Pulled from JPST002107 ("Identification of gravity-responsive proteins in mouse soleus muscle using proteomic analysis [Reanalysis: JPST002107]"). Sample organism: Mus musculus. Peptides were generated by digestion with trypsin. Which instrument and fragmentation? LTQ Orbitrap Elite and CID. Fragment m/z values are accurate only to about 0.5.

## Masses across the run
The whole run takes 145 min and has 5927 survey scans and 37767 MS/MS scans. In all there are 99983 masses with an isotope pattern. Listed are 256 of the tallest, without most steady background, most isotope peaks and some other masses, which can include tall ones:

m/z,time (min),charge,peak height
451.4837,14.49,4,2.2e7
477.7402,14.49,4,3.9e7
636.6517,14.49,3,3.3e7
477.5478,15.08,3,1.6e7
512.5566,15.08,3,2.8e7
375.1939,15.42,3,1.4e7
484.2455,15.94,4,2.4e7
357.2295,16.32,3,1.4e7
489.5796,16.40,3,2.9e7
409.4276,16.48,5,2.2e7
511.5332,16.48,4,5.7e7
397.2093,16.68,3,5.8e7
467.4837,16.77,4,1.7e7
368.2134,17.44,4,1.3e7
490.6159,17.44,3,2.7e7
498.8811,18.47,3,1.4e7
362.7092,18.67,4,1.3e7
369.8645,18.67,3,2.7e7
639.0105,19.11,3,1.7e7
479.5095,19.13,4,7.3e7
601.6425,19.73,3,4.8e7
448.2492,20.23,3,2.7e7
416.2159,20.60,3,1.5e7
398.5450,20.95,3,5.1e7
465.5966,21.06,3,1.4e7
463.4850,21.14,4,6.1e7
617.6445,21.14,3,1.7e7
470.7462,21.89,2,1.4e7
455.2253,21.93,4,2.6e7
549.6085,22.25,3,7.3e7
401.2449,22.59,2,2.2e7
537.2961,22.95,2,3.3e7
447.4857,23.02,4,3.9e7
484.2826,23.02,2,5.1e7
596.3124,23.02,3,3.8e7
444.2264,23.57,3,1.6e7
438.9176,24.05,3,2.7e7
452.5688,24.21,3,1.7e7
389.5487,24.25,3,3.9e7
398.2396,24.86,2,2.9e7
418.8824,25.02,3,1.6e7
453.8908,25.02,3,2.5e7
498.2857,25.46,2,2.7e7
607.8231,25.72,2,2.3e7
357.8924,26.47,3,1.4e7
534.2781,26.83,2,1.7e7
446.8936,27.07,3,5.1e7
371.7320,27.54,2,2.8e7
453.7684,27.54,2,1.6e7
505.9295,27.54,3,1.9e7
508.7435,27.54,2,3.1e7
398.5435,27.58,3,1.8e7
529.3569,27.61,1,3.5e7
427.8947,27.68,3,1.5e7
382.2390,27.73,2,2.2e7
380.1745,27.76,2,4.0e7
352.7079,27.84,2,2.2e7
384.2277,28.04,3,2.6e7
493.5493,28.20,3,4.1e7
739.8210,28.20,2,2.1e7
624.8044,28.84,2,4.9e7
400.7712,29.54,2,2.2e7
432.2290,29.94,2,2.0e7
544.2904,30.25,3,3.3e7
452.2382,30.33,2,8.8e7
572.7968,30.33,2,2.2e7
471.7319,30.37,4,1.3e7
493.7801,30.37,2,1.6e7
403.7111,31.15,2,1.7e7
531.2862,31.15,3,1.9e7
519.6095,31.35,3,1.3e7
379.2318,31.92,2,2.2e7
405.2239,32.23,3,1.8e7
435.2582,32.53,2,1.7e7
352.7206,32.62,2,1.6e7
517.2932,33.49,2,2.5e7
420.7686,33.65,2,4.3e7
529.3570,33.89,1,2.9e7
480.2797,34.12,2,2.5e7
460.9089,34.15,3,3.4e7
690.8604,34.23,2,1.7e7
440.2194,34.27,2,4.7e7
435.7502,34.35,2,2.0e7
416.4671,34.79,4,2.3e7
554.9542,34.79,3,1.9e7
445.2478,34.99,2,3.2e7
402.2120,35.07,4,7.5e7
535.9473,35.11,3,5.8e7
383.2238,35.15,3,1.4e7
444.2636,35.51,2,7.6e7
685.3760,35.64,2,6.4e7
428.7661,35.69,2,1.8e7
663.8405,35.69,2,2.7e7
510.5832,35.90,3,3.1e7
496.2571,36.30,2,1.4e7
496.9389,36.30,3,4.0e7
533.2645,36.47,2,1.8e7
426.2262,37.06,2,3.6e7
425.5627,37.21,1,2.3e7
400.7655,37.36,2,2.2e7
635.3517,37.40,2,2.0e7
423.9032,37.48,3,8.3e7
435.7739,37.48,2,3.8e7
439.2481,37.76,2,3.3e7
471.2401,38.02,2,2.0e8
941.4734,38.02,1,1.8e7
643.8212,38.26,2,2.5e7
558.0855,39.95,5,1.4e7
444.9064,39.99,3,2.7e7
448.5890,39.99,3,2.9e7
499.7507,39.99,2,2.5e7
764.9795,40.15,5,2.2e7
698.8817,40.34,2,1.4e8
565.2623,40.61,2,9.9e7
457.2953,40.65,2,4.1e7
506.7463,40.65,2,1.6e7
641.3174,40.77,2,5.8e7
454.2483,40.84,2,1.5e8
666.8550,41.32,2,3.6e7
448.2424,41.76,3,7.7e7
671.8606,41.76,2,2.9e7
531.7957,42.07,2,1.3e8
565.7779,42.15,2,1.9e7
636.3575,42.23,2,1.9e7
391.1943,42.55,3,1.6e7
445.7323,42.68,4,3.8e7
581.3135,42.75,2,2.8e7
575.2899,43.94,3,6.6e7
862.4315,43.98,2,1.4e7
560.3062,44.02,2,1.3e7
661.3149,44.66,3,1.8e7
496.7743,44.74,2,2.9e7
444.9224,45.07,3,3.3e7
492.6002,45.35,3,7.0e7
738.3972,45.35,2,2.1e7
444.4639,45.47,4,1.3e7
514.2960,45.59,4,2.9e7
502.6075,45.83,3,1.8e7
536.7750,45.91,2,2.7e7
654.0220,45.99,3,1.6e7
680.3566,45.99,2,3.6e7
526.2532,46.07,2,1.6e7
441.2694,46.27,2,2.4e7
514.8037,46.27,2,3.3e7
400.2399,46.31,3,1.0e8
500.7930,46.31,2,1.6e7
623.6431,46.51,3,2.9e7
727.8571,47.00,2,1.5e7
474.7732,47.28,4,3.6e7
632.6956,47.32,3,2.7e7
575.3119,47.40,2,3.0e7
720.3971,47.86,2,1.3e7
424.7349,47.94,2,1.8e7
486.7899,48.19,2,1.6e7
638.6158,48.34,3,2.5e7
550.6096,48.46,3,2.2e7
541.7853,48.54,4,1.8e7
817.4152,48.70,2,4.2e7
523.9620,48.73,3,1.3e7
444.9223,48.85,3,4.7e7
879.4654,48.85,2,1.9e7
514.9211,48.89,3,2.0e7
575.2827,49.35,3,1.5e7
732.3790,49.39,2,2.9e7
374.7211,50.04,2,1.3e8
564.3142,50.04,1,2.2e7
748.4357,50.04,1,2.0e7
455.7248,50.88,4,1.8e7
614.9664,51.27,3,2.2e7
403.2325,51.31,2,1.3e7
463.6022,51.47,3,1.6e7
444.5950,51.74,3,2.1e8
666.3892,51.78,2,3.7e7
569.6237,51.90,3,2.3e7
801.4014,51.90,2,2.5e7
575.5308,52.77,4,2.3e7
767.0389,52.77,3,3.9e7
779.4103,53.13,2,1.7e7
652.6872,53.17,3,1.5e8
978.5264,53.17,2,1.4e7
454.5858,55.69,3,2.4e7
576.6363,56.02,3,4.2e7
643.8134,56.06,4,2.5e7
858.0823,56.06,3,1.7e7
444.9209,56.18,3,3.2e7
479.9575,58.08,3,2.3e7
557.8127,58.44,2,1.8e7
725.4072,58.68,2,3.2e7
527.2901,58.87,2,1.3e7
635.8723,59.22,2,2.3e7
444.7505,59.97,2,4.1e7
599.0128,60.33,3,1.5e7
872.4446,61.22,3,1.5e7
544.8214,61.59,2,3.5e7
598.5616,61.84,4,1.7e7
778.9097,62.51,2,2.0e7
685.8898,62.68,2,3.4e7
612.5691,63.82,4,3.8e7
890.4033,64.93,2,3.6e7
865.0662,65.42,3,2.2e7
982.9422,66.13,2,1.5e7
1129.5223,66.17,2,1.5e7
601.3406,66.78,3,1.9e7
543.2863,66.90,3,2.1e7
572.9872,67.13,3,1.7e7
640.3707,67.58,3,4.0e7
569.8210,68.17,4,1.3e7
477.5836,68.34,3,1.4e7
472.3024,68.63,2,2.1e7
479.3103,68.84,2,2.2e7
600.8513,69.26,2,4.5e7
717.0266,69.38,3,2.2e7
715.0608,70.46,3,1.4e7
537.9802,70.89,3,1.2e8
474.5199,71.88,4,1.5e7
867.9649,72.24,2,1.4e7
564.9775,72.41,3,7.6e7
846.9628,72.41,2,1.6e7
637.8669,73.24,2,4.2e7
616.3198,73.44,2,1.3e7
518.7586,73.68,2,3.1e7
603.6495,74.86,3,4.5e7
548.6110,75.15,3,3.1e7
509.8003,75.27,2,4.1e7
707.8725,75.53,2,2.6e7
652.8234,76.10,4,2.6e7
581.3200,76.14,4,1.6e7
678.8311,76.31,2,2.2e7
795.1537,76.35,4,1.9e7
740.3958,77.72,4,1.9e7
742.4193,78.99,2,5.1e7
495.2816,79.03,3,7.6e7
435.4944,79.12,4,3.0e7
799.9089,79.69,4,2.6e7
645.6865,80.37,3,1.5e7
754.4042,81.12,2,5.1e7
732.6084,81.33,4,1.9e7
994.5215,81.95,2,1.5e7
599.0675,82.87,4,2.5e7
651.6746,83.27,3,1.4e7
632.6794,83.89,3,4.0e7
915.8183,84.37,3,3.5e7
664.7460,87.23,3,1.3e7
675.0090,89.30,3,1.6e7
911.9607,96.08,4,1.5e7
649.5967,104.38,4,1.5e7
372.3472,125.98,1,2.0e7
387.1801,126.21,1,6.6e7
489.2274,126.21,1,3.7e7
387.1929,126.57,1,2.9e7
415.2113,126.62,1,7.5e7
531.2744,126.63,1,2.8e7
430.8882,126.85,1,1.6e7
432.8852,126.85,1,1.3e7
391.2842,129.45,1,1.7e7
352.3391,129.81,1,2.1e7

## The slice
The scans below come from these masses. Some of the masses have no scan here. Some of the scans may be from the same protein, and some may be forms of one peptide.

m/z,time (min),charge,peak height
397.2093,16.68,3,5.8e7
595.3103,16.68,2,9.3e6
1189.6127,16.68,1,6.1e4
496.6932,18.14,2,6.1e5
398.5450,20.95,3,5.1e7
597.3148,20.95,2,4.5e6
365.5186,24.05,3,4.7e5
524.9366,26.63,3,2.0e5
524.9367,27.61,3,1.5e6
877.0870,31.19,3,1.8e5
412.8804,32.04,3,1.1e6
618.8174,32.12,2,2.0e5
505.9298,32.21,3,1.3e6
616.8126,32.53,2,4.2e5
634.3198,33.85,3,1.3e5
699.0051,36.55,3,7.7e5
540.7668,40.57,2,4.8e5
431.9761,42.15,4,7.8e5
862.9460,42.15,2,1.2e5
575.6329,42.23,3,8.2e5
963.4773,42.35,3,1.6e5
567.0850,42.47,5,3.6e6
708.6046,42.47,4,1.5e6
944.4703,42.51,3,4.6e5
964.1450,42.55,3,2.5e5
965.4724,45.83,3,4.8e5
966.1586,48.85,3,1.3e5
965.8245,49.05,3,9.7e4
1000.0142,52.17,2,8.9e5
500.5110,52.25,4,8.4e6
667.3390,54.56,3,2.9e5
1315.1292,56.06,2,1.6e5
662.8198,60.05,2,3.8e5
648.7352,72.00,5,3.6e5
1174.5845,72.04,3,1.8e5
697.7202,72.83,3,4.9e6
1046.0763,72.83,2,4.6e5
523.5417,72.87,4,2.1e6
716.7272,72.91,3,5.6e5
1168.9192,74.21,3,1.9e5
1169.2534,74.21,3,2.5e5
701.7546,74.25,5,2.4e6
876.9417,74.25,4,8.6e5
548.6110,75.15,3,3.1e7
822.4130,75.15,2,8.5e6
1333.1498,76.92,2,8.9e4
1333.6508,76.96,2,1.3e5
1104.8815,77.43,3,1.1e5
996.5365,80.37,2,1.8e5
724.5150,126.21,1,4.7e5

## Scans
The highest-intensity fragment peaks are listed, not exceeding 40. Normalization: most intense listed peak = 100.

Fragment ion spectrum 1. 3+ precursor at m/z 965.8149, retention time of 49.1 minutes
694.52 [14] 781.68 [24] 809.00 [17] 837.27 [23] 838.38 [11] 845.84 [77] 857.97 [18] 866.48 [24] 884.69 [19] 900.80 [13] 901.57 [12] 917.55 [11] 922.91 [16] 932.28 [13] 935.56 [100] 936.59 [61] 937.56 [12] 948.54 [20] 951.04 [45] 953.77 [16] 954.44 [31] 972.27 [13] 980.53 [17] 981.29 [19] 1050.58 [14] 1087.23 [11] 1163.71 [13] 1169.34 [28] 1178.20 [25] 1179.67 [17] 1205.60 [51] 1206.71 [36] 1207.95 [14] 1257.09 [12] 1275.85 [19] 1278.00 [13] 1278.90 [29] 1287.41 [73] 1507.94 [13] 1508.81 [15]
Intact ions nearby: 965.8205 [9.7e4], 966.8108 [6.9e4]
Peak identities:
845.84 b14(2+)
884.69 y22(3+)
917.55 y15-18(2+) or b23(3+)
980.53 y8
1169.34 b19(2+)
1205.60 y10
1206.71 y10 iso1
Candidates:
- PFGN[+0.9840]THNKFKLNYKPQEEYPDLSK [20%]
- PFGNTHN[+0.9840]KFKLNYKPQEEYPDLSK [15%]
- PFGNTHNKFKLN[+0.9840]YKPQEEYPDLSK [15%]
The peaks do not settle the modification site.
Protein: Creatine kinase M-type (Ckm, P07310), if the peptide is right

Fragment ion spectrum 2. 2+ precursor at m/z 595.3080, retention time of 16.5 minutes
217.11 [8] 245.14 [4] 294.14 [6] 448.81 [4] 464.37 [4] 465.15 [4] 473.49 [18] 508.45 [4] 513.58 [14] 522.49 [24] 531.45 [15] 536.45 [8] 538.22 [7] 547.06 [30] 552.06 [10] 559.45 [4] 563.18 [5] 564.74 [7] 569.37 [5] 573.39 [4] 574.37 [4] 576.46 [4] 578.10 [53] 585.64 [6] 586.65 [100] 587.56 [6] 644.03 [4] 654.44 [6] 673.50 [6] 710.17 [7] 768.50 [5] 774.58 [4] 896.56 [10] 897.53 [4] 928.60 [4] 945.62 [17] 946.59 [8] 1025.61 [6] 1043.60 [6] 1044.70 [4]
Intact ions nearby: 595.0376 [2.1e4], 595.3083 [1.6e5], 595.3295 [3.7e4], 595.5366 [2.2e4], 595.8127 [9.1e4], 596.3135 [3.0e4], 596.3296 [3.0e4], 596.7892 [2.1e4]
Peak identities:
245.14 b2
294.14 y2
473.49 y8(2+)
513.58 b9-18(2+)
522.49 b9(2+)
536.45 y4
547.06 y9(2+)
586.65 precursor-18(2+)
654.44 b6
673.50 y5
768.50 b7
774.58 y6
896.56 b8
897.53 b8 iso1
928.60 y8-17
945.62 y8
946.59 y8 iso1
1025.61 b9-18
1043.60 b9
1044.70 b9 iso1
Candidates:
- PFGNTHNKFK [99%]
Protein: Creatine kinase M-type (Ckm, P07310)

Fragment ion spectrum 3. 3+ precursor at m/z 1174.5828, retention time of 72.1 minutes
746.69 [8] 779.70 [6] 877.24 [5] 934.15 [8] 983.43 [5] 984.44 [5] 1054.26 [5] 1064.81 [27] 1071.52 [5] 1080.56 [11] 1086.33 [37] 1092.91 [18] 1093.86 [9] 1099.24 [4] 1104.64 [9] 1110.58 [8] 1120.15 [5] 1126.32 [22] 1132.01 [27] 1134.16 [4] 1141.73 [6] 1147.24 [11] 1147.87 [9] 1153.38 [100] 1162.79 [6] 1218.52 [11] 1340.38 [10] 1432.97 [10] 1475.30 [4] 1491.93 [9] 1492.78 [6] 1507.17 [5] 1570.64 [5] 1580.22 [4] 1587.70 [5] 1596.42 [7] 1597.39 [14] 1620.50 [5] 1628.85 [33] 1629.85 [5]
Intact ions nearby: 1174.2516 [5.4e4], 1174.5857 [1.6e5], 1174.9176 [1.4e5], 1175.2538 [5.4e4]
Peak identities:
934.15 y18(2+)
983.43 y19(2+)
1064.81 y20(2+)
1080.56 y11
1086.33 b9 or y29(3+)
1092.91 b30(3+)
1132.01 y30(3+)
1218.52 y23(2+)
1340.38 y25(2+)
1432.97 y26(2+)
1491.93 b27(2+)
1580.22 y28(2+)
1628.85 y29(2+)
Candidates:
- AGHPFM[+15.9949]WNEHLGYVLTC[+57.0215]PSN[+0.9840]LGTGLRGGVHVK [55%]
- AGHPFM[+15.9949]WN[+0.9840]EHLGYVLTC[+57.0215]PSNLGTGLRGGVHVK [15%]
The peaks do not settle the modification site.
Protein: Creatine kinase M-type (Ckm, P07310), if the peptide is right

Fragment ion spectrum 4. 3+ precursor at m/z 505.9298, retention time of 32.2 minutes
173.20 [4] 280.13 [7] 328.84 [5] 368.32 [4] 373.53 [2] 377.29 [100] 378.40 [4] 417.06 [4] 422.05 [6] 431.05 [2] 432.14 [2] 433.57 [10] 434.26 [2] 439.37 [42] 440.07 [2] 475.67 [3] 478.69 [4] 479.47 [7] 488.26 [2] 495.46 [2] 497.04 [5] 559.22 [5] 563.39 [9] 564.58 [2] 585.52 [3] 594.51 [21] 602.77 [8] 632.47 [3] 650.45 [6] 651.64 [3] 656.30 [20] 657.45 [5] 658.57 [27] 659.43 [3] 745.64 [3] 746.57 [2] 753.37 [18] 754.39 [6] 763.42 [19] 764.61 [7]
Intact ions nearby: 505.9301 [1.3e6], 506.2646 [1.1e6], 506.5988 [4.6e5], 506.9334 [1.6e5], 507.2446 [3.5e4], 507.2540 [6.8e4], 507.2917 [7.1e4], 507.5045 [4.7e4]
Peak identities:
173.20 a2
280.13 y4(2+)
377.29 y6(2+)
433.57 y7(2+) or y11-18(3+)
439.37 y11(3+)
559.22 y4
594.51 y10(2+)
650.45 b6
651.64 b6 iso1
656.30 y5
657.45 y5 iso1
658.57 y11(2+)
753.37 y6
754.39 y6 iso1
763.42 b7
764.61 b7 iso1
Candidates:
- SIKGYTLPPHC[+57.0215]SR [99%]
Protein: Creatine kinase M-type (Ckm, P07310)

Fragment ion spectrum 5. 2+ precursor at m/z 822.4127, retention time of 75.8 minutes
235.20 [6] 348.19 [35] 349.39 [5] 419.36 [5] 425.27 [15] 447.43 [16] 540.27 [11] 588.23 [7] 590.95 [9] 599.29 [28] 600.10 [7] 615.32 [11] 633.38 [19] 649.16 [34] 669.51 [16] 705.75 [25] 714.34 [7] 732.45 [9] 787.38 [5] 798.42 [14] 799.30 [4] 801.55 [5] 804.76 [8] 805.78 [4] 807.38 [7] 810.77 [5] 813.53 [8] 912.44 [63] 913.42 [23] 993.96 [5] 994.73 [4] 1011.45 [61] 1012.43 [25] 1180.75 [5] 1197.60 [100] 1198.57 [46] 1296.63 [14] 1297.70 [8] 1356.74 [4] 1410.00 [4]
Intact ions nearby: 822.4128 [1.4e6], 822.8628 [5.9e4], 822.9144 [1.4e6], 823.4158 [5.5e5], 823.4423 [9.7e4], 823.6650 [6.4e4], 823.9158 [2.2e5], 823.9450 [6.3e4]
Peak identities:
235.20 b2
348.19 b3
419.36 a4
425.27 y3
447.43 b4
540.27 y4
599.29 y9(2+)
615.32 b5-18
633.38 b5
649.16 y10(2+)
669.51 y5
705.75 y11(2+)
714.34 b6-18
732.45 b6
798.42 y6
799.30 y6 iso1
813.53 precursor-18(2+)
912.44 y7
913.42 y7 iso1
1011.45 y8
1012.43 y8 iso1
1197.60 y9
1198.57 y9 iso1
1296.63 y10
1297.70 y10 iso1
1356.74 b11
Candidates:
- SFLVWVNEEDHLR [99%]
Protein: Creatine kinase M-type (Ckm, P07310)

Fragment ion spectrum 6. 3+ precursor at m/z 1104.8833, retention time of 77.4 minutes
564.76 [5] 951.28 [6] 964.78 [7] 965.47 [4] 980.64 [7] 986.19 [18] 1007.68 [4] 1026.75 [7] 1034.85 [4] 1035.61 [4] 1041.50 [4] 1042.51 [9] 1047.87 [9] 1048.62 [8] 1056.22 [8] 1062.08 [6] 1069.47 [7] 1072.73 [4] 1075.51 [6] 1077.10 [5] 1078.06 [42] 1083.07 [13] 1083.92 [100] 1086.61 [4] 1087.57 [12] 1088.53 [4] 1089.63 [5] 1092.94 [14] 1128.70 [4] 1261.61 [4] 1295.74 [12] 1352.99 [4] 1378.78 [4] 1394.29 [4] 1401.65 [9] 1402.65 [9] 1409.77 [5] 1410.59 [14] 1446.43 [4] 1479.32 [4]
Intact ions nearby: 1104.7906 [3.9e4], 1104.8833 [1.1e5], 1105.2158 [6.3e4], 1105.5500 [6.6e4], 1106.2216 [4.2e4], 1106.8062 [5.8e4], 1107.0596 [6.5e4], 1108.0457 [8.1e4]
Peak identities:
564.76 y9(2+)
951.28 y15(2+)
965.47 b8
986.19 y24(3+)
1047.87 y25(3+) or y17-18(2+)
1056.22 b26(3+)
1083.92 b18-18(2+) or b18-17(2+)
1092.94 b18(2+)
1128.70 y9
1352.99 y22(2+)
1401.65 b23(2+)
1409.77 y23(2+)
Candidates:
- GIWHNDNKSFLVWVNEEDHLRVISM[+15.9949]EK via the M+1 peak [85%]
Protein: Creatine kinase M-type (Ckm, P07310)

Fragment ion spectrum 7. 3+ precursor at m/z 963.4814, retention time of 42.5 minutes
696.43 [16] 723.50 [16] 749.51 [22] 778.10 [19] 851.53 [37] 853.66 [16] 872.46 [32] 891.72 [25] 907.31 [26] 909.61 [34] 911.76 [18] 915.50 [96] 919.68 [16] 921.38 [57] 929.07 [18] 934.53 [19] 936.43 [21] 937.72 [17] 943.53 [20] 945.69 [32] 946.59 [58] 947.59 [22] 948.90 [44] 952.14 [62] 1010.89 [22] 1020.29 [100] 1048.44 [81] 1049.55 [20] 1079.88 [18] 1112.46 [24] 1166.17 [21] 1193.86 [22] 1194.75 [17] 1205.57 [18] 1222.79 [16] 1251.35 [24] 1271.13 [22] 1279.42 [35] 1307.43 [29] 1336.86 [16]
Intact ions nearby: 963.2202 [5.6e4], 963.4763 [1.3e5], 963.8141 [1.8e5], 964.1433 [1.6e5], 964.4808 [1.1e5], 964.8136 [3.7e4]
Peak identities:
696.43 y12(2+) or y6-18
749.51 b11(2+)
778.10 y13(2+)
851.53 y7
946.59 b15-18(2+)
1048.44 y17(2+)
1112.46 y18(2+)
1205.57 b9
1307.43 y21(2+)
Candidates:
- FKLNYKPQE[+57.0215]EYPDLSKHNNHMAK [10%]
- [+57.0215]-FKLNYKPQEEYPDLSKHNNHMAK [10%]
- FKLNYKPQEE[+57.0215]YPDLSKHNNHMAK [5%]
- FKLNYK[+57.0215]PQEEYPDLSKHNNHMAK [5%]
The peaks do not settle the modification site.
Protein: Creatine kinase M-type (Ckm, P07310), if the peptide is right

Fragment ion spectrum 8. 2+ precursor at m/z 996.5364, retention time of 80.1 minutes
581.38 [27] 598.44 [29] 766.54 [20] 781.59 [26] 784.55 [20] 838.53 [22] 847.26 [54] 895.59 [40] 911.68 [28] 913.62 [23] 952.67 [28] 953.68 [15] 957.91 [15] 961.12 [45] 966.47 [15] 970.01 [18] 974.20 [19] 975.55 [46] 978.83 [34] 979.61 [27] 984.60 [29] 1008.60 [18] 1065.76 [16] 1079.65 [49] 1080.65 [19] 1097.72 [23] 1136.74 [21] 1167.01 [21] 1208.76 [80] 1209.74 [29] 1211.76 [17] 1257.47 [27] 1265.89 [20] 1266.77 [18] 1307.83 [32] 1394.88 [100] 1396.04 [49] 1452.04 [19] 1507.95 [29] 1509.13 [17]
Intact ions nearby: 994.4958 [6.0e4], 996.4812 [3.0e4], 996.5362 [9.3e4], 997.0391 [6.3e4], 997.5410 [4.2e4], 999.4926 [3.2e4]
Peak identities:
581.38 y5
598.44 b5
766.54 b7-18
781.59 y7
784.55 b7
847.26 y15(2+)
895.59 y8
911.68 y16(2+)
913.62 b8
961.12 y17(2+)
984.60 b9
1008.60 y9
1079.65 y10
1080.65 y10 iso1
1097.72 b10
1208.76 y11
1209.74 y11 iso1
1211.76 b11
1307.83 y12
1394.88 y13
1396.04 y13 iso1
1507.95 y14
1509.13 y14 iso1
Candidates:
- AVEK[+57.0215]LSVEALNSLTGEFK [65%]
- AVE[+57.0215]KLSVEALNSLTGEFK [5%]
The peaks do not settle the modification site.
Protein: Creatine kinase M-type (Ckm, P07310), if the peptide is right

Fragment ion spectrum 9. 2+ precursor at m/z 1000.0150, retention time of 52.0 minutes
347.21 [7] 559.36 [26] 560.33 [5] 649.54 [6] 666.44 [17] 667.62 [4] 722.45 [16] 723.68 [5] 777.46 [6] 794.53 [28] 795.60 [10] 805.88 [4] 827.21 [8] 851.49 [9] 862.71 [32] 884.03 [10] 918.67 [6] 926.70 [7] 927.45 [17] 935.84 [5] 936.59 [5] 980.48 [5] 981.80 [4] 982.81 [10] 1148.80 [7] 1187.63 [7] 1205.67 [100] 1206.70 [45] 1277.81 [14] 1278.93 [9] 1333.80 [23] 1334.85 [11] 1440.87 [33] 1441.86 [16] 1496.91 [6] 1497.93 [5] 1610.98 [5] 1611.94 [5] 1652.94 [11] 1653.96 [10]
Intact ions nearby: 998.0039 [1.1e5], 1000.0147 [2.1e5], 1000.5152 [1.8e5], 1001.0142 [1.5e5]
Peak identities:
347.21 y3
559.36 y5
560.33 y5 iso1
649.54 b5-17
666.44 b5
722.45 y6
777.46 b6-17
794.53 b6
795.60 b6 iso1
805.88 y13(2+)
827.21 b13(2+)
851.49 y7
862.71 y14(2+)
926.70 y15(2+)
980.48 y8
1148.80 b9
1187.63 y10-18
1205.67 y10
1206.70 y10 iso1
1277.81 b10
1278.93 b10 iso1
1333.80 y11
1334.85 y11 iso1
1440.87 b11
1441.86 b11 iso1
1496.91 y12
1497.93 y12 iso1
1610.98 y13
1611.94 y13 iso1
1652.94 b13
1653.96 b13 iso1
Candidates:
- FKLNYKPQEEYPDLSK [99%]
Protein: Creatine kinase M-type (Ckm, P07310)

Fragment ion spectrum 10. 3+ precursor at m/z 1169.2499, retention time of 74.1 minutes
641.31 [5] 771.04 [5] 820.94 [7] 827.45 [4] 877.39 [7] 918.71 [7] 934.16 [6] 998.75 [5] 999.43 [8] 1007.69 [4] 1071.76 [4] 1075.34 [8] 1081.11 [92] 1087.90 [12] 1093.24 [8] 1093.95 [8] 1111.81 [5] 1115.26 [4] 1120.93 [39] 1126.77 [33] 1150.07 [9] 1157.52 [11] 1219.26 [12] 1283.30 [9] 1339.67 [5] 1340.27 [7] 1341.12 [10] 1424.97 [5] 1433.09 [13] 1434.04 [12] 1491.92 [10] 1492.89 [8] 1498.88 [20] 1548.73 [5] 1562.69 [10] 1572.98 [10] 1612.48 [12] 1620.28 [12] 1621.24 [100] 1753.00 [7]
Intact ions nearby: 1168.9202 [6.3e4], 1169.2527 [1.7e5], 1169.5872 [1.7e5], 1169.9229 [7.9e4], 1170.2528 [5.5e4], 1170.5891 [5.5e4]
Peak identities:
641.31 b6
771.04 b13(2+)
827.45 b7
934.16 y18(2+)
1007.69 b17(2+)
1081.11 y29(3+)
1087.90 b30(3+)
1093.95 y21(2+)
1120.93 b31(3+)
1126.77 y30(3+)
1150.07 y22(2+)
1283.30 y24(2+)
1340.27 y25(2+)
1433.09 y26(2+)
1498.88 y27(2+)
1562.69 b29(2+)
1621.24 y29(2+)
1753.00 b15
Candidates:
- AGHPFMWNEHLGYVLTC[+57.0215]PSN[+0.9840]LGTGLRGGVHVK [45%]
- AGHPFMWNEHLGYVLTC[+57.0215]PSNLGTGLR[+0.9840]GGVHVK [10%]
- AGHPFMWN[+0.9840]EHLGYVLTC[+57.0215]PSNLGTGLRGGVHVK [10%]
The peaks do not settle the modification site.
Protein: Creatine kinase M-type (Ckm, P07310), if the peptide is right

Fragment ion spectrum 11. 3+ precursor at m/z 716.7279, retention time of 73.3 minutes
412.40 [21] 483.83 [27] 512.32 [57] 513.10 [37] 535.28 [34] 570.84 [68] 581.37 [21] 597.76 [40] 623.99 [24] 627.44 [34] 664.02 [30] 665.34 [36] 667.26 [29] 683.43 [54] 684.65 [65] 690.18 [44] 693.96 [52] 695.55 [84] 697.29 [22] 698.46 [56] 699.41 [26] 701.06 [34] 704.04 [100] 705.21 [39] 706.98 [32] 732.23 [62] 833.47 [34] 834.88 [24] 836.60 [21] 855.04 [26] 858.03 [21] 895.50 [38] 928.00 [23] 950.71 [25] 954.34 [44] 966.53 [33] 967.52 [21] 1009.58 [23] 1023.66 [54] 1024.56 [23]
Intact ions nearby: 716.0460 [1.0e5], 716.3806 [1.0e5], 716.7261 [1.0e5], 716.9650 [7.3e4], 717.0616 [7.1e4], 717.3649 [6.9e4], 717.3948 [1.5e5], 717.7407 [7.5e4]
Peak identities:
535.28 b9(2+)
570.84 b10(2+)
581.37 y5
627.44 b11(2+)
684.65 b12(2+)
834.88 b15(2+)
895.50 y8
928.00 b17(2+)
Candidates:
- [+57.0215]-RAVEKLSVEALNSLTGEFK [45%]
- RAVE[+57.0215]KLSVEALNSLTGEFK [10%]
- RAVEK[+57.0215]LSVEALNSLTGEFK [10%]
- RAVEKLSVE[+57.0215]ALNSLTGEFK [5%]
The peaks do not settle the modification site.
Protein: Creatine kinase M-type (Ckm, P07310), if the peptide is right

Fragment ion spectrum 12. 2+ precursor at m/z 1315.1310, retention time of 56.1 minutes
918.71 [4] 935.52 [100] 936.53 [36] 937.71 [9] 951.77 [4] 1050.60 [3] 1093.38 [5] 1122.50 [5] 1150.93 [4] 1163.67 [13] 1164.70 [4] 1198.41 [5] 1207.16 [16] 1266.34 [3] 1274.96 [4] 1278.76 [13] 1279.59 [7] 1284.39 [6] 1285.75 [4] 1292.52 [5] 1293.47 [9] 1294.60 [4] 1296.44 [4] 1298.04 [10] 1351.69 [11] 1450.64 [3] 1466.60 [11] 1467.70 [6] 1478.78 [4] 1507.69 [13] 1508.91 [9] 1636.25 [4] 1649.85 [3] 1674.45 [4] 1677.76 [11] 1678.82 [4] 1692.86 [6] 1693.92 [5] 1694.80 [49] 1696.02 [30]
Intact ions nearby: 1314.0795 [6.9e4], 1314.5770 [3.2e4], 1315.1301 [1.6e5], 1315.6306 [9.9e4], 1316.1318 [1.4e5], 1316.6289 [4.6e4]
Peak identities: no ion series assigned
Candidates: not identified

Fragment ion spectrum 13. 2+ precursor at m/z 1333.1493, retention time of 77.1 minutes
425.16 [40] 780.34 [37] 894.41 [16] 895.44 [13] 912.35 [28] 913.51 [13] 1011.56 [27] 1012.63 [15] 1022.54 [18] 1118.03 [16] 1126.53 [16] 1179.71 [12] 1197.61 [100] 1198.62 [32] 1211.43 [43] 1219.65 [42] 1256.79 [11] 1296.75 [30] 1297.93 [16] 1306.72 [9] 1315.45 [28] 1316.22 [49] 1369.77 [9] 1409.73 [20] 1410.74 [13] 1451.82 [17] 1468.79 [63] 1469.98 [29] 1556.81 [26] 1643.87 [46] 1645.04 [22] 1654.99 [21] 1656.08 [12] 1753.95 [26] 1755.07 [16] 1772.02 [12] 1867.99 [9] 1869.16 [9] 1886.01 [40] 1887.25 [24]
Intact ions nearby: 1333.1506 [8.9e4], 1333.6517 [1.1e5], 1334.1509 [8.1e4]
Compared with scan 5, the neutral mass is about 1021.47 Da heavier. Recurring here: that scan's y3, y7, y8, y9 and y10. Moved by the same mass: scan 5's b3 to 1369.77 (b11 here), b4 to 1468.79 (b12 here), b5 to 1654.99 (b13 here), b6 to 1753.95 (b14 here).
Peak identities:
425.16 y3
780.34 b6
894.41 b7
912.35 y7
913.51 y7 iso1
1011.56 y8
1012.63 y8 iso1
1022.54 b8
1126.53 y18(2+)
1197.61 y9
1198.62 y9 iso1
1219.65 y19(2+)
1296.75 y10
1297.93 y10 iso1
1369.77 b11
1409.73 y11
1410.74 y11 iso1
1451.82 b12-17
1468.79 b12
1469.98 b12 iso1
1556.81 y12
1643.87 y13
1645.04 y13 iso1
1654.99 b13
1656.08 b13 iso1
1753.95 b14
1755.07 b14 iso1
1772.02 y14
1867.99 b15
1869.16 b15 iso1
1886.01 y15
Candidates:
- [+57.0215]-GIWHNDNKSFLVWVNEEDHLR [70%]
Protein: Creatine kinase M-type (Ckm, P07310), if the peptide is right

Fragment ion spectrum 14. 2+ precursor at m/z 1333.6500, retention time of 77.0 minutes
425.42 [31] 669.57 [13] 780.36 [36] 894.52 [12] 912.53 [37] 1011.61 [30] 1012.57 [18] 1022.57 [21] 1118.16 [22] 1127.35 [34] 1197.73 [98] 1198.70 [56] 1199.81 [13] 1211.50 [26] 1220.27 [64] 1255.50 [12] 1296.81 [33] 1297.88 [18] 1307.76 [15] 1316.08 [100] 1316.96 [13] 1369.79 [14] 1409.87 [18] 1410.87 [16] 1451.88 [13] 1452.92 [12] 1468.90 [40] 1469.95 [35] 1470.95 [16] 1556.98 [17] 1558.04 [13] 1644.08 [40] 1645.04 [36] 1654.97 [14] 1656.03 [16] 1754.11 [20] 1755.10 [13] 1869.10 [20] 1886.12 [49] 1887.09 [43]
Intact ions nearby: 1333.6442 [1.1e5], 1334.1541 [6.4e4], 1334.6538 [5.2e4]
Peak identities: no ion series assigned
Candidates: no confident match

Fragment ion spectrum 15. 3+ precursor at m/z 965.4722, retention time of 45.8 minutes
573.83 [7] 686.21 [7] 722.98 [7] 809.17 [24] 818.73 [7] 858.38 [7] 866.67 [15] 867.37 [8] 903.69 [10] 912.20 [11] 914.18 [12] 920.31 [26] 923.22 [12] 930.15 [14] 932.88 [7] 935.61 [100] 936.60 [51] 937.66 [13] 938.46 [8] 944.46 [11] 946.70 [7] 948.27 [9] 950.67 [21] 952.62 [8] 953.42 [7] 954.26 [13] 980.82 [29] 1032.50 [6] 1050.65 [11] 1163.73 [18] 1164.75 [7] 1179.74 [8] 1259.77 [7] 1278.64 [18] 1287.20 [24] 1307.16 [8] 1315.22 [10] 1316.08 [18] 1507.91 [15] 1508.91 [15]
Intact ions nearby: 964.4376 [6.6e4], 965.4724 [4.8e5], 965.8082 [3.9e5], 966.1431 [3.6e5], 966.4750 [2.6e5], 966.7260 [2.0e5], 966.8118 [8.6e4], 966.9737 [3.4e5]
Peak identities: no ion series assigned
Candidates: unidentified

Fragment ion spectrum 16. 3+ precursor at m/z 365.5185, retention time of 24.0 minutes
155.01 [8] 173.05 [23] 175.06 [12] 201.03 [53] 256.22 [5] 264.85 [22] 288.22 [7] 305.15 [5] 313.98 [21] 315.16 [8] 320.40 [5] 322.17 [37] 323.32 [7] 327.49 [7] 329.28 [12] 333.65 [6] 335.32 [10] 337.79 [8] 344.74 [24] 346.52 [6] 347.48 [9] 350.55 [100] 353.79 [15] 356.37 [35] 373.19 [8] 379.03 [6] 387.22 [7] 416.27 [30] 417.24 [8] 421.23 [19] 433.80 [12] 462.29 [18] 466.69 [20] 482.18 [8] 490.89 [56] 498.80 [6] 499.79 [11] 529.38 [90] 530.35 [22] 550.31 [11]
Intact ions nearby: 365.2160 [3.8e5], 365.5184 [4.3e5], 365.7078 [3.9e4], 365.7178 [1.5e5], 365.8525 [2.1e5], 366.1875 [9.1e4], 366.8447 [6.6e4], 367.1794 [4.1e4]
Peak identities:
175.06 y1
201.03 a3
305.15 y2-17
322.17 y2
337.79 b6(2+)
387.22 b7(2+)
421.23 y3
433.80 y6(2+)
490.89 y7(2+)
550.31 y4
Candidates:
- GGNM[+57.0215]KEVFR [45%]
- GGNMK[+57.0215]EVFR [15%]
- [+57.0215]-GGNMKEVFR [10%]
The peaks do not settle the modification site.
Protein: Creatine kinase M-type (Ckm, P07310), if the peptide is right

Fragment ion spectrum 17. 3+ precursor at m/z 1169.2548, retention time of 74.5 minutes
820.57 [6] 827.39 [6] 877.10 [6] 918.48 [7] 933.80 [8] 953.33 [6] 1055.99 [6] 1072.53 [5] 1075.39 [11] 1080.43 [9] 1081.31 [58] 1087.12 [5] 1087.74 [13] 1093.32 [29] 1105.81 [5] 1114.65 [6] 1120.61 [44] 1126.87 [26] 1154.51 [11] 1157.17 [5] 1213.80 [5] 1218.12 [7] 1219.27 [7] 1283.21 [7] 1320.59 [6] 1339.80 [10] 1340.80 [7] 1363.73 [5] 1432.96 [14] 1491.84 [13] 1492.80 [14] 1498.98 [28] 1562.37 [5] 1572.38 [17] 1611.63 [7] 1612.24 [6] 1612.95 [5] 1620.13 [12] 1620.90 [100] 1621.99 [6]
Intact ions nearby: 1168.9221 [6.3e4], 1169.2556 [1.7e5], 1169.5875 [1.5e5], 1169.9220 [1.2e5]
Peak identities:
820.57 b14(2+)
827.39 b7
933.80 y18(2+)
1080.43 y11
1093.32 y21(2+)
1120.61 b31(3+)
1218.12 y23(2+)
1339.80 y25(2+)
1432.96 y26(2+)
1491.84 y15
1492.80 y15 iso1
1620.13 y29(2+)
Candidates:
- AGHPFMWNEHLGYVLTC[+57.0215]PSNLGTGLRGGVHVK via the M+1 peak [70%]
- AGHPFMWNEHLGYVLTC[+57.0215]PSN[+0.9840]LGTGLRGGVHVK [10%]
- AGHPFMWN[+0.9840]EHLGYVLTC[+57.0215]PSNLGTGLRGGVHVK [5%]
Protein: Creatine kinase M-type (Ckm, P07310)

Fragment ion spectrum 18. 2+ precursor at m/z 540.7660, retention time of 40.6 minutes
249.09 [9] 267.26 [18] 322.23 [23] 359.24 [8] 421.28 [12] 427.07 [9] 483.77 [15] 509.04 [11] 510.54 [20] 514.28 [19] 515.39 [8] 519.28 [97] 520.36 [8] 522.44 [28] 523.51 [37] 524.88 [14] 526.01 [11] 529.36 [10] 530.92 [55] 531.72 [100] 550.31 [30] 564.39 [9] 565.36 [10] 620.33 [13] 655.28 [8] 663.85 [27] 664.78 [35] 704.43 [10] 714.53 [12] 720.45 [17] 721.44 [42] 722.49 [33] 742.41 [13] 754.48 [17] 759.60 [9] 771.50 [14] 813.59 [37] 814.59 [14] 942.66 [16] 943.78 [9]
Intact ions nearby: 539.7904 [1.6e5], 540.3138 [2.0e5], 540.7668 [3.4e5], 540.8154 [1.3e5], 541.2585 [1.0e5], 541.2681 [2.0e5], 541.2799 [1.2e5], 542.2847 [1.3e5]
Peak identities:
322.23 y2
421.28 y3
483.77 y7(2+)
514.28 b5-17
515.39 b5-17 iso1
531.72 precursor-18(2+)
550.31 y4
704.43 y5-17
721.44 y5
742.41 b7-17
Candidates:
- GGNMK[+43.0058]EVFR [90%]
Protein: Creatine kinase M-type (Ckm, P07310)

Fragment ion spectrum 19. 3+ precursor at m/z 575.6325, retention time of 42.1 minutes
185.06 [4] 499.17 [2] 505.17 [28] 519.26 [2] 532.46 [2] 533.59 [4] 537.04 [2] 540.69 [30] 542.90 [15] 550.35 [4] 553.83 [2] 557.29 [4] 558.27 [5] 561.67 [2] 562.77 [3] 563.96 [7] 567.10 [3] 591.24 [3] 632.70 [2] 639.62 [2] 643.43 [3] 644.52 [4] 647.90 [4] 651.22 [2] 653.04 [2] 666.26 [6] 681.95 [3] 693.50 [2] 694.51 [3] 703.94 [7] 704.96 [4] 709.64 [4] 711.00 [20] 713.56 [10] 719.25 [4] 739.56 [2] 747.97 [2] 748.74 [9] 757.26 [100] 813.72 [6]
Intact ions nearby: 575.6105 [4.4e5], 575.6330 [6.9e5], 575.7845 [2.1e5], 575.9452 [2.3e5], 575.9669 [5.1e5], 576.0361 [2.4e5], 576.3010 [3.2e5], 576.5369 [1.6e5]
Peak identities:
505.17 y13(3+)
519.26 y9(2+)
542.90 y14(3+)
550.35 y4
647.90 y11(2+)
653.04 b12(2+)
713.56 y12(2+)
748.74 y13-17(2+)
757.26 y13(2+)
Candidates:
- VISMEKGGNMKEVFR [99%]
Protein: Creatine kinase M-type (Ckm, P07310)

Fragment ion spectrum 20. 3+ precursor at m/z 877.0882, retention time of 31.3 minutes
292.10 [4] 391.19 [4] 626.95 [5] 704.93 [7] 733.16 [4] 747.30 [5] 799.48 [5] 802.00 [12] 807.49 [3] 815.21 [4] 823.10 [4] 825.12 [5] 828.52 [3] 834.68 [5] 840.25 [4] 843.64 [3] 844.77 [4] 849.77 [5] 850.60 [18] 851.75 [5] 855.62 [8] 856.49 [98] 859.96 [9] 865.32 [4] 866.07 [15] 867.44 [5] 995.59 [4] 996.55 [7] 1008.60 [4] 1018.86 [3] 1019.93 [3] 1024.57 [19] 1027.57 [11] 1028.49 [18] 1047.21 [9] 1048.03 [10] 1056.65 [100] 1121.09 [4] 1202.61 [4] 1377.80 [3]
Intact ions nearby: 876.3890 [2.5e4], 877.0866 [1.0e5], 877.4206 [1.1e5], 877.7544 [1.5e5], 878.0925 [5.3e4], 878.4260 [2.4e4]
Peak identities: no ion series assigned
Candidates: none found

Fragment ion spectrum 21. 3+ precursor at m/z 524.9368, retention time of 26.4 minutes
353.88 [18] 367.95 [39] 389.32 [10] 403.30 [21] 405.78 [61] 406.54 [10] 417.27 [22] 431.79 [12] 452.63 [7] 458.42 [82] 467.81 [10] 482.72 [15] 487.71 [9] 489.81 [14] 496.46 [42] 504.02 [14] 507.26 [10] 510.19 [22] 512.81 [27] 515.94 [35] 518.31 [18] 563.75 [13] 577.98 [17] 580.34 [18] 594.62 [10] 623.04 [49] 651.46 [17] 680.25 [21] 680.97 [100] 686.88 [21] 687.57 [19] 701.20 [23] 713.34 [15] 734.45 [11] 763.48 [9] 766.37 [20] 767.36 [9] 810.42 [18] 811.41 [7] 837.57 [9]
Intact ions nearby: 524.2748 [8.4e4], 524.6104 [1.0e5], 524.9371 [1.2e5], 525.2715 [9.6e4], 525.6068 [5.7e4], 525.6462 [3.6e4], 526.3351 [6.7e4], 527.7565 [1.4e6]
Compared with scan 4, the neutral mass is about 57.02 Da heavier. Shared peaks include that scan's b7. Shifted by that mass, divided by the ion's charge: that scan's y5 to 713.34, y6 to 810.42, y6(2+) to 405.78, y10(2+) to 623.04, y11(2+) to 686.88.
Peak identities:
405.78 y6(2+)
458.42 y11(3+)
512.81 y8(2+)
594.62 y9(2+)
623.04 y10(2+)
686.88 y11(2+)
713.34 y5
763.48 b7
810.42 y6
811.41 y6 iso1
Candidates:
- SIKGYTLPPH[+57.0215]C[+57.0215]SR [70%]
Protein: Creatine kinase M-type (Ckm, P07310), if the peptide is right

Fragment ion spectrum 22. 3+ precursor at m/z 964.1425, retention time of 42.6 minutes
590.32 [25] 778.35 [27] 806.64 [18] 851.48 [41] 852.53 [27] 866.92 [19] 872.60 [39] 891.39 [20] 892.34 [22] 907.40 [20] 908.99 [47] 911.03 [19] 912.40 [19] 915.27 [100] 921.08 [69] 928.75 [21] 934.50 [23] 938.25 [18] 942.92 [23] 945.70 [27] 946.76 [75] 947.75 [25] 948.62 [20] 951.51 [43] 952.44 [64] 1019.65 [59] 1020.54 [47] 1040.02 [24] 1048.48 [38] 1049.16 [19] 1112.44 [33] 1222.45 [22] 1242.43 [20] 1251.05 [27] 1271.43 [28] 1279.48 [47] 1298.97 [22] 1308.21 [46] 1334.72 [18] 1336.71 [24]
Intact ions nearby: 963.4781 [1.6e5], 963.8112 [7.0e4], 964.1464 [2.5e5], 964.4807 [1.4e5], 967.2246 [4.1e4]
Peak identities: no ion series assigned
Candidates: no confident match

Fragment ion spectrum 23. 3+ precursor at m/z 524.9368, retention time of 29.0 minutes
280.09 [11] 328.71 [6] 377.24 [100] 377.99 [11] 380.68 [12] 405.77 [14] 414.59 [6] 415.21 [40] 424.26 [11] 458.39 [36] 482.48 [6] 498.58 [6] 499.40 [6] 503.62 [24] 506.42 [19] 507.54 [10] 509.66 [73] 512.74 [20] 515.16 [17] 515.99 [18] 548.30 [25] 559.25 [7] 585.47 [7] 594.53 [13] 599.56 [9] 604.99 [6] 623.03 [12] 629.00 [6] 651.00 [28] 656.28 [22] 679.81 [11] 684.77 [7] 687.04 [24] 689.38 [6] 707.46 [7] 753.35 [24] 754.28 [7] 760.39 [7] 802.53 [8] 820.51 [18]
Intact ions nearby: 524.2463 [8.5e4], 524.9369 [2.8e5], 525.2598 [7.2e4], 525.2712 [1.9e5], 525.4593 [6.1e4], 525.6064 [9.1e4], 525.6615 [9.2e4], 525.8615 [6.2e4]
Peak identities: no ion series assigned
Candidates: no reliable match

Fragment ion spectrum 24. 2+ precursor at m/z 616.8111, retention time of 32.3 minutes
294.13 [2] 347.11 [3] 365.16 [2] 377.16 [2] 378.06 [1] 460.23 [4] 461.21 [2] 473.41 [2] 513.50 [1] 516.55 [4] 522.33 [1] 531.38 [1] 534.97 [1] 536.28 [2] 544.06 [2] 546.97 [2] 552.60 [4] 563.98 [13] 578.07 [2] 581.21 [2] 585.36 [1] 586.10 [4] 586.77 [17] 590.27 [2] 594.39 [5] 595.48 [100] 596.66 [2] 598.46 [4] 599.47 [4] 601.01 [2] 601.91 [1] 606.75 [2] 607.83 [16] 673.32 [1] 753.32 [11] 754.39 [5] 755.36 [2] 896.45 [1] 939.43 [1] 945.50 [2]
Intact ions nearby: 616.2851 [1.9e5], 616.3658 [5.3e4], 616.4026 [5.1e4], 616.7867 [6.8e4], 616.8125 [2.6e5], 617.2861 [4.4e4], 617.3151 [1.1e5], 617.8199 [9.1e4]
Peak identities:
607.83 precursor-18(2+)
Candidates:
- [+43.0058]-PFGNTHNKFK [40%]
Protein: Creatine kinase M-type (Ckm, P07310), if the peptide is right

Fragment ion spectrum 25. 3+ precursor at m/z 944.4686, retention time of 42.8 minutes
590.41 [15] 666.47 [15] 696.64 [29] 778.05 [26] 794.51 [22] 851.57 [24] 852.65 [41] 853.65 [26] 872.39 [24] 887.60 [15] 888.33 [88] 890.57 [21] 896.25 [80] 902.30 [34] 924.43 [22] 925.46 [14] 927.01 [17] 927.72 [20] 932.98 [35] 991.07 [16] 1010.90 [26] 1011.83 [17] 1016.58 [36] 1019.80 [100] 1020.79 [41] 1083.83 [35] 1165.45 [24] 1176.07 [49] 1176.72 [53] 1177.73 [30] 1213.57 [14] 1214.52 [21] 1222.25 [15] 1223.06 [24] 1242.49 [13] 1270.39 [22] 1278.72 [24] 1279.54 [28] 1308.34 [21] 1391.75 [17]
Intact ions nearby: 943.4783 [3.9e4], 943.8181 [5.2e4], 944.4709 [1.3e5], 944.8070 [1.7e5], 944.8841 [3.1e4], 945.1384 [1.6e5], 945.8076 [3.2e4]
Compared with scan 9, this peptide measures about 832.37 Da heavier. Shared peaks include scan 9's b5 and b6. Moved by the same mass, divided by the ion's charge: that scan's y5 to 1391.75 (y12 here), y13(2+) to 1222.25 (y20(2+) here), y14(2+) to 1278.72 (y21(2+) here).
Peak identities:
590.41 y10(2+)
666.47 b5
696.64 y12(2+)
778.05 y13(2+)
794.51 b6
851.57 y7
872.39 b21(3+)
927.01 b15(2+)
991.07 b16(2+)
1019.80 y17(2+) or b8
1083.83 y18(2+)
1222.25 y20(2+)
1242.49 b20(2+)
1278.72 y21(2+)
1391.75 y12
Candidates:
- FKLNYKPQEEYPDLSKHNNHMAK [99%]
Protein: Creatine kinase M-type (Ckm, P07310)

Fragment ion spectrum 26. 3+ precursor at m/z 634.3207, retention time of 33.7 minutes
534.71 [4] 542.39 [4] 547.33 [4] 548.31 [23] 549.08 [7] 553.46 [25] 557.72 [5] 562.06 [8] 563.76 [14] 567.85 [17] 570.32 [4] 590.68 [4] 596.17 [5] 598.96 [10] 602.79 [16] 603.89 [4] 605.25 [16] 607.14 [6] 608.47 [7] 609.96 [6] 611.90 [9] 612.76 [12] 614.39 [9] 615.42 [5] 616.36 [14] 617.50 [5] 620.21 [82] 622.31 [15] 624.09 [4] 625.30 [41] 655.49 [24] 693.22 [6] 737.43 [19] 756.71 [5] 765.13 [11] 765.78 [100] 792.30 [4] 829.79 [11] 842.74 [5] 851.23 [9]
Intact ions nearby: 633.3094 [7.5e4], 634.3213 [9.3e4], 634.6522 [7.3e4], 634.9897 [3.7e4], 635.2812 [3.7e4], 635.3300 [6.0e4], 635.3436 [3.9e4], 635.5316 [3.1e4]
Peak identities:
548.31 y9(2+)
553.46 y14(3+)
605.25 y10(2+)
655.49 y11(2+)
765.78 y13(2+)
829.79 y14(2+)
Candidates:
- [+43.0058]-SIKGYTLPPHC[+57.0215]SRGER [25%]
- SIK[+43.0058]GYTLPPHC[+57.0215]SRGER [10%]
The peaks do not settle the modification site.
Protein: Creatine kinase M-type (Ckm, P07310), if the peptide is right

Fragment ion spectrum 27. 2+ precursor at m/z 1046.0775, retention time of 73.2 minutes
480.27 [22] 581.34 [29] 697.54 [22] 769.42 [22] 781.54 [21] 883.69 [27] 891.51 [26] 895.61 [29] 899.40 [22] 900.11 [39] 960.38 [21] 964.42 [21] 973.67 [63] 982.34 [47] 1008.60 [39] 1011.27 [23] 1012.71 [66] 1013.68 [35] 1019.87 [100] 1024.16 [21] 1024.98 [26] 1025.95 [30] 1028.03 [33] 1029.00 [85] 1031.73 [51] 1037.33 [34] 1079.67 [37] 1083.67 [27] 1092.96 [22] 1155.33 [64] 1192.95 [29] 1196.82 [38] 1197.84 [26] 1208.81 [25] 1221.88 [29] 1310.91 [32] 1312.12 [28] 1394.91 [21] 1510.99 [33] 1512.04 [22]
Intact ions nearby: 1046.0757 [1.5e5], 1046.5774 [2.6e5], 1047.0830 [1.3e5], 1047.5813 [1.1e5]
Peak identities:
480.27 y4
581.34 y5
697.54 b6
781.54 y7
883.69 b8
895.61 y8
1008.60 y9
1012.71 b9
1013.68 b9 iso1
1037.33 precursor-18(2+)
1079.67 y10
1083.67 b10
1196.82 b11
1197.84 b11 iso1
1208.81 y11
1310.91 b12
1394.91 y13
1510.99 b14
1512.04 b14 iso1
Candidates:
- RAVEKLSVEALNSLTGEFK [99%]
Protein: Creatine kinase M-type (Ckm, P07310)

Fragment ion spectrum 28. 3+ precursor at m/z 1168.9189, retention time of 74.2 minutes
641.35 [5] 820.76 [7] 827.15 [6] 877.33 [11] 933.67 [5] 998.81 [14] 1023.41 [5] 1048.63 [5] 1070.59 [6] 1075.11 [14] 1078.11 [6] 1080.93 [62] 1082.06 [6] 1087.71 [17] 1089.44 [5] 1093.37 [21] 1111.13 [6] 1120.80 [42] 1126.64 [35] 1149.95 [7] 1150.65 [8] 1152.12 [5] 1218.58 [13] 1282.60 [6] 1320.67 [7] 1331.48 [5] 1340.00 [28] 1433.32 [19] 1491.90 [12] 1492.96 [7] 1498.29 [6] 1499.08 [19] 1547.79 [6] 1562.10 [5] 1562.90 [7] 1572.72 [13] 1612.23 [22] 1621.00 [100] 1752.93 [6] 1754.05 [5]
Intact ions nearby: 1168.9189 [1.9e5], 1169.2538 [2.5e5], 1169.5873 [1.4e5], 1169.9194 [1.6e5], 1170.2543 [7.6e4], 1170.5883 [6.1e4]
Peak identities:
641.35 b6
877.33 y17(2+) or b15(2+)
933.67 y18(2+)
998.81 b17-18(2+)
1070.59 b9
1080.93 y29(3+)
1093.37 y21(2+)
1126.64 y30(3+)
1149.95 y22(2+)
1218.58 y23(2+)
1340.00 y25(2+)
1491.90 y15
1492.96 y15 iso1
1498.29 y27(2+)
1562.10 b29(2+)
1562.90 y28-18(2+)
Candidates:
- AGHPFMWNEHLGYVLTC[+57.0215]PSNLGTGLRGGVHVK [90%]
Protein: Creatine kinase M-type (Ckm, P07310)

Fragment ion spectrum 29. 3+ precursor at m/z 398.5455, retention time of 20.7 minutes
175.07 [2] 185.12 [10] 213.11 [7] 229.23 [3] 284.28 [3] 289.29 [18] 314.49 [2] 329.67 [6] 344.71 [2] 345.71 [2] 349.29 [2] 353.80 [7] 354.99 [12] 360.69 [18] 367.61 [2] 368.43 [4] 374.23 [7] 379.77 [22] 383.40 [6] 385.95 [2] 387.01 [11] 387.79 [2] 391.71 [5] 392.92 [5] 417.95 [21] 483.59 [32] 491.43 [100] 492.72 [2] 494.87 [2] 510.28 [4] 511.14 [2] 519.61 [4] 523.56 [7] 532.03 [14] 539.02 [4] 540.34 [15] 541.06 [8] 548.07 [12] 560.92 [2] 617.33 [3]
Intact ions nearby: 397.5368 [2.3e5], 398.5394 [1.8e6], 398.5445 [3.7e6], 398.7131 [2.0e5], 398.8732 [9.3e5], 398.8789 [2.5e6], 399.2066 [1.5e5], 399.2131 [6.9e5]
Peak identities:
229.23 b3
289.29 y4(2+)
353.80 y5(2+)
360.69 y8(3+)
379.77 y9(3+)
417.95 y6(2+)
483.59 y7(2+)
510.28 b9(2+)
540.34 y8(2+)
617.33 b6
Candidates:
- GGNMKEVFRR [99%]
Protein: Creatine kinase M-type (Ckm, P07310)

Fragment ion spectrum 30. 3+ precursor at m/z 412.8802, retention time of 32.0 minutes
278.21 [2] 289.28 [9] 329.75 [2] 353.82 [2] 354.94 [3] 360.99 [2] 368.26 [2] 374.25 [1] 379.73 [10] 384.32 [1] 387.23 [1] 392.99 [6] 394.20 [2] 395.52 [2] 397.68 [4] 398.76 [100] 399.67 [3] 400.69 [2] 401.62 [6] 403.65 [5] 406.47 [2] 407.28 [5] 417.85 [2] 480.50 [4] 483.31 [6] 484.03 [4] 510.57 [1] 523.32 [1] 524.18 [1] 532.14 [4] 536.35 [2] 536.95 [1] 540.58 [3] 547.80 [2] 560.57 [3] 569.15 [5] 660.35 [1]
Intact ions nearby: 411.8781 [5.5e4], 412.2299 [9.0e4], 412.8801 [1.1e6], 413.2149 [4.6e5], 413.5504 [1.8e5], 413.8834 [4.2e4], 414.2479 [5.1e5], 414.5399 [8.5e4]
Compared with scan 29, the neutral mass is about 43.00 Da heavier. Recurring here: that scan's y4(2+), y5(2+), y7(2+) and y9(3+).
Peak identities:
289.28 y4(2+)
353.82 y5(2+)
379.73 y9(3+)
483.31 y7(2+)
Candidates:
- [+43.0058]-GGNMKEVFRR [85%]
Protein: Creatine kinase M-type (Ckm, P07310)

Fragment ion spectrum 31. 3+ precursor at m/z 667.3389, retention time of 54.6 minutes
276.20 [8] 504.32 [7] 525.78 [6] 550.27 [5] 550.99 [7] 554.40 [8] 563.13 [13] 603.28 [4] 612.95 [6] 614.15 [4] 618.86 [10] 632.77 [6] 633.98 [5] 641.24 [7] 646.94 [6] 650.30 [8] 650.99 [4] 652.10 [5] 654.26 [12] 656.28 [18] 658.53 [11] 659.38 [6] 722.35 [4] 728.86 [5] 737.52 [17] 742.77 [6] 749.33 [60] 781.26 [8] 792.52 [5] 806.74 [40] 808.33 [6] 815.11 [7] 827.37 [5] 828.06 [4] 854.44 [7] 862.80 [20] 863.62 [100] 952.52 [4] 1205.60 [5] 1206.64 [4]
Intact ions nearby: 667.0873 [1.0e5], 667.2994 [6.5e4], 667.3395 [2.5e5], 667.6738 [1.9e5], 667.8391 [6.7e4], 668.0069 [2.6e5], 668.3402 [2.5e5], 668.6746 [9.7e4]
Relative to scan 9, the neutral mass is about 0.98 Da heavier. The peaks in common include that scan's b13(2+), y6, y10 and y14(2+).
Peak identities:
276.20 b2
504.32 b4
603.28 y10(2+)
618.86 b15(3+)
650.30 b5-17
658.53 y11-18(2+)
722.35 y6
749.33 y12(2+)
806.74 y13(2+)
827.37 b13(2+)
862.80 y14(2+)
1205.60 y10
1206.64 y10 iso1
Candidates:
- FKLN[+0.9840]YKPQEEYPDLSK [85%]
Protein: Creatine kinase M-type (Ckm, P07310)

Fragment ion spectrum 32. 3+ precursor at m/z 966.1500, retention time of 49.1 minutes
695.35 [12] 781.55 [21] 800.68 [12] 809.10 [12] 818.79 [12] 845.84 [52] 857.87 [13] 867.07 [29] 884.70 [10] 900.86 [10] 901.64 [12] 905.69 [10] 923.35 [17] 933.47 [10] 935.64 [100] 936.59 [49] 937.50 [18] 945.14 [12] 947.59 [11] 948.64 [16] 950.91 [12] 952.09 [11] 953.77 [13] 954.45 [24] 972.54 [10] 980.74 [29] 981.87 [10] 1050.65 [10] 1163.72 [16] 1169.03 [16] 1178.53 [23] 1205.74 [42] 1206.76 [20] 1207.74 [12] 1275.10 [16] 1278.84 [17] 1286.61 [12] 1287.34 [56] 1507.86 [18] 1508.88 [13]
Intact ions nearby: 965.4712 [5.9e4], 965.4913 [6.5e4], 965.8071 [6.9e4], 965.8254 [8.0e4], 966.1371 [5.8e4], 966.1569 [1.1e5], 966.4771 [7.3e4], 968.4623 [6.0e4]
Peak identities:
845.84 b14(2+)
884.70 y22(3+)
1169.03 b19(2+)
1205.74 y10
1206.76 y10 iso1
1275.10 b21(2+)
Candidates:
- PFGN[+0.9840]THNKFKLNYKPQEEYPDLSK via the M+1 peak [10%]
- PFGNTHN[+0.9840]KFKLNYKPQEEYPDLSK via the M+1 peak [10%]
- PFGNTHNKFKLN[+0.9840]YKPQEEYPDLSK via the M+1 peak [5%]
Protein: Creatine kinase M-type (Ckm, P07310), if the peptide is right

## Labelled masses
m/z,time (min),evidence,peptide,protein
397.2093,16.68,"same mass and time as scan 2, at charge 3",PFGNTHNKFK,Ckm
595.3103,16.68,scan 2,PFGNTHNKFK,Ckm
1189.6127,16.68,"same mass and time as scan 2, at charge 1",PFGNTHNKFK,Ckm
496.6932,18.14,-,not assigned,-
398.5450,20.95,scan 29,GGNMKEVFRR,Ckm
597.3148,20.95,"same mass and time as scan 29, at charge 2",GGNMKEVFRR,Ckm
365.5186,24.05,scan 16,GGNM[+57.0215]KEVFR (only a guess),"Ckm, if the peptide is right"
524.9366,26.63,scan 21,SIKGYTLPPH[+57.0215]C[+57.0215]SR (uncertain),"Ckm, if the peptide is right"
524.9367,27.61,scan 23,not assigned,-
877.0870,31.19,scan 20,not assigned,-
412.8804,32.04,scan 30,[+43.0058]-GGNMKEVFRR,Ckm
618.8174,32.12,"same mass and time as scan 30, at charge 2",[+43.0058]-GGNMKEVFRR,Ckm
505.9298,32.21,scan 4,SIKGYTLPPHC[+57.0215]SR,Ckm
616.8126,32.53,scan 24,[+43.0058]-PFGNTHNKFK (only a guess),"Ckm, if the peptide is right"
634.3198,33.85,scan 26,[+43.0058]-SIKGYTLPPHC[+57.0215]SRGER (only a guess),"Ckm, if the peptide is right"
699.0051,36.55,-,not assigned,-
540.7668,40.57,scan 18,GGNMK[+43.0058]EVFR,Ckm
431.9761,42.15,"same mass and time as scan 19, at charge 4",VISMEKGGNMKEVFR,Ckm
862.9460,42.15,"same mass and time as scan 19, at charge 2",VISMEKGGNMKEVFR,Ckm
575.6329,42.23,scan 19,VISMEKGGNMKEVFR,Ckm
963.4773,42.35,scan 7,FKLNYKPQE[+57.0215]EYPDLSKHNNHMAK (only a guess),"Ckm, if the peptide is right"
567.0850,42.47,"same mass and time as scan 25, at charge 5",FKLNYKPQEEYPDLSKHNNHMAK,Ckm
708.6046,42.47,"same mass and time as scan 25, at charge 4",FKLNYKPQEEYPDLSKHNNHMAK,Ckm
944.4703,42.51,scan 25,FKLNYKPQEEYPDLSKHNNHMAK,Ckm
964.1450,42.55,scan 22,not assigned,-
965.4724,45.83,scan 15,not assigned,-
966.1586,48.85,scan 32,PFGN[+0.9840]THNKFKLNYKPQEEYPDLSK via the M+1 peak (only a guess),"Ckm, if the peptide is right"
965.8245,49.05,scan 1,PFGN[+0.9840]THNKFKLNYKPQEEYPDLSK (only a guess),"Ckm, if the peptide is right"
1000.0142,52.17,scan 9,FKLNYKPQEEYPDLSK,Ckm
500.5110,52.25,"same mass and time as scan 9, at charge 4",FKLNYKPQEEYPDLSK,Ckm
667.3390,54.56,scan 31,FKLN[+0.9840]YKPQEEYPDLSK,Ckm
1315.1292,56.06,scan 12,not assigned,-
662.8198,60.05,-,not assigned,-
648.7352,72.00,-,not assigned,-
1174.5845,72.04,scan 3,AGHPFM[+15.9949]WNEHLGYVLTC[+57.0215]PSN[+0.9840]LGTGLRGGVHVK (uncertain),"Ckm, if the peptide is right"
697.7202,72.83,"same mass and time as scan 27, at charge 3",RAVEKLSVEALNSLTGEFK,Ckm
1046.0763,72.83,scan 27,RAVEKLSVEALNSLTGEFK,Ckm
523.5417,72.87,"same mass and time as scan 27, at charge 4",RAVEKLSVEALNSLTGEFK,Ckm
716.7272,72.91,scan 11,[+57.0215]-RAVEKLSVEALNSLTGEFK (only a guess),"Ckm, if the peptide is right"
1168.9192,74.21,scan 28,AGHPFMWNEHLGYVLTC[+57.0215]PSNLGTGLRGGVHVK,Ckm
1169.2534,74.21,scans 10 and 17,AGHPFMWNEHLGYVLTC[+57.0215]PSNLGTGLRGGVHVK via the M+1 peak (modification uncertain),Ckm
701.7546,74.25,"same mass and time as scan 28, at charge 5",AGHPFMWNEHLGYVLTC[+57.0215]PSNLGTGLRGGVHVK,Ckm
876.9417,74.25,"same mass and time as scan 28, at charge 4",AGHPFMWNEHLGYVLTC[+57.0215]PSNLGTGLRGGVHVK,Ckm
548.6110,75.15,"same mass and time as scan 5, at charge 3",SFLVWVNEEDHLR,Ckm
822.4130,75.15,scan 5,SFLVWVNEEDHLR,Ckm
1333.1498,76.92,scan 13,[+57.0215]-GIWHNDNKSFLVWVNEEDHLR (uncertain),"Ckm, if the peptide is right"
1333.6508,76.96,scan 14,not assigned,-
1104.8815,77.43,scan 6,GIWHNDNKSFLVWVNEEDHLRVISM[+15.9949]EK via the M+1 peak,Ckm
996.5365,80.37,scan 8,AVEK[+57.0215]LSVEALNSLTGEFK (uncertain),"Ckm, if the peptide is right"
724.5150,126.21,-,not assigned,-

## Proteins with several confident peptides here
- Scans 2, 4, 5, 6, 9, 17, 18, 19, 25, 27, 28, 29, 30 and 31: 11 peptides of Creatine kinase M-type (Ckm, P07310). These scans cover residues 2-32, 136-148, 152-170, 216-252 and 267-298 of its 381 residues. Scans 1, 3, 7, 8, 10, 11, 13, 16, 21, 24, 26 and 32 may belong here too.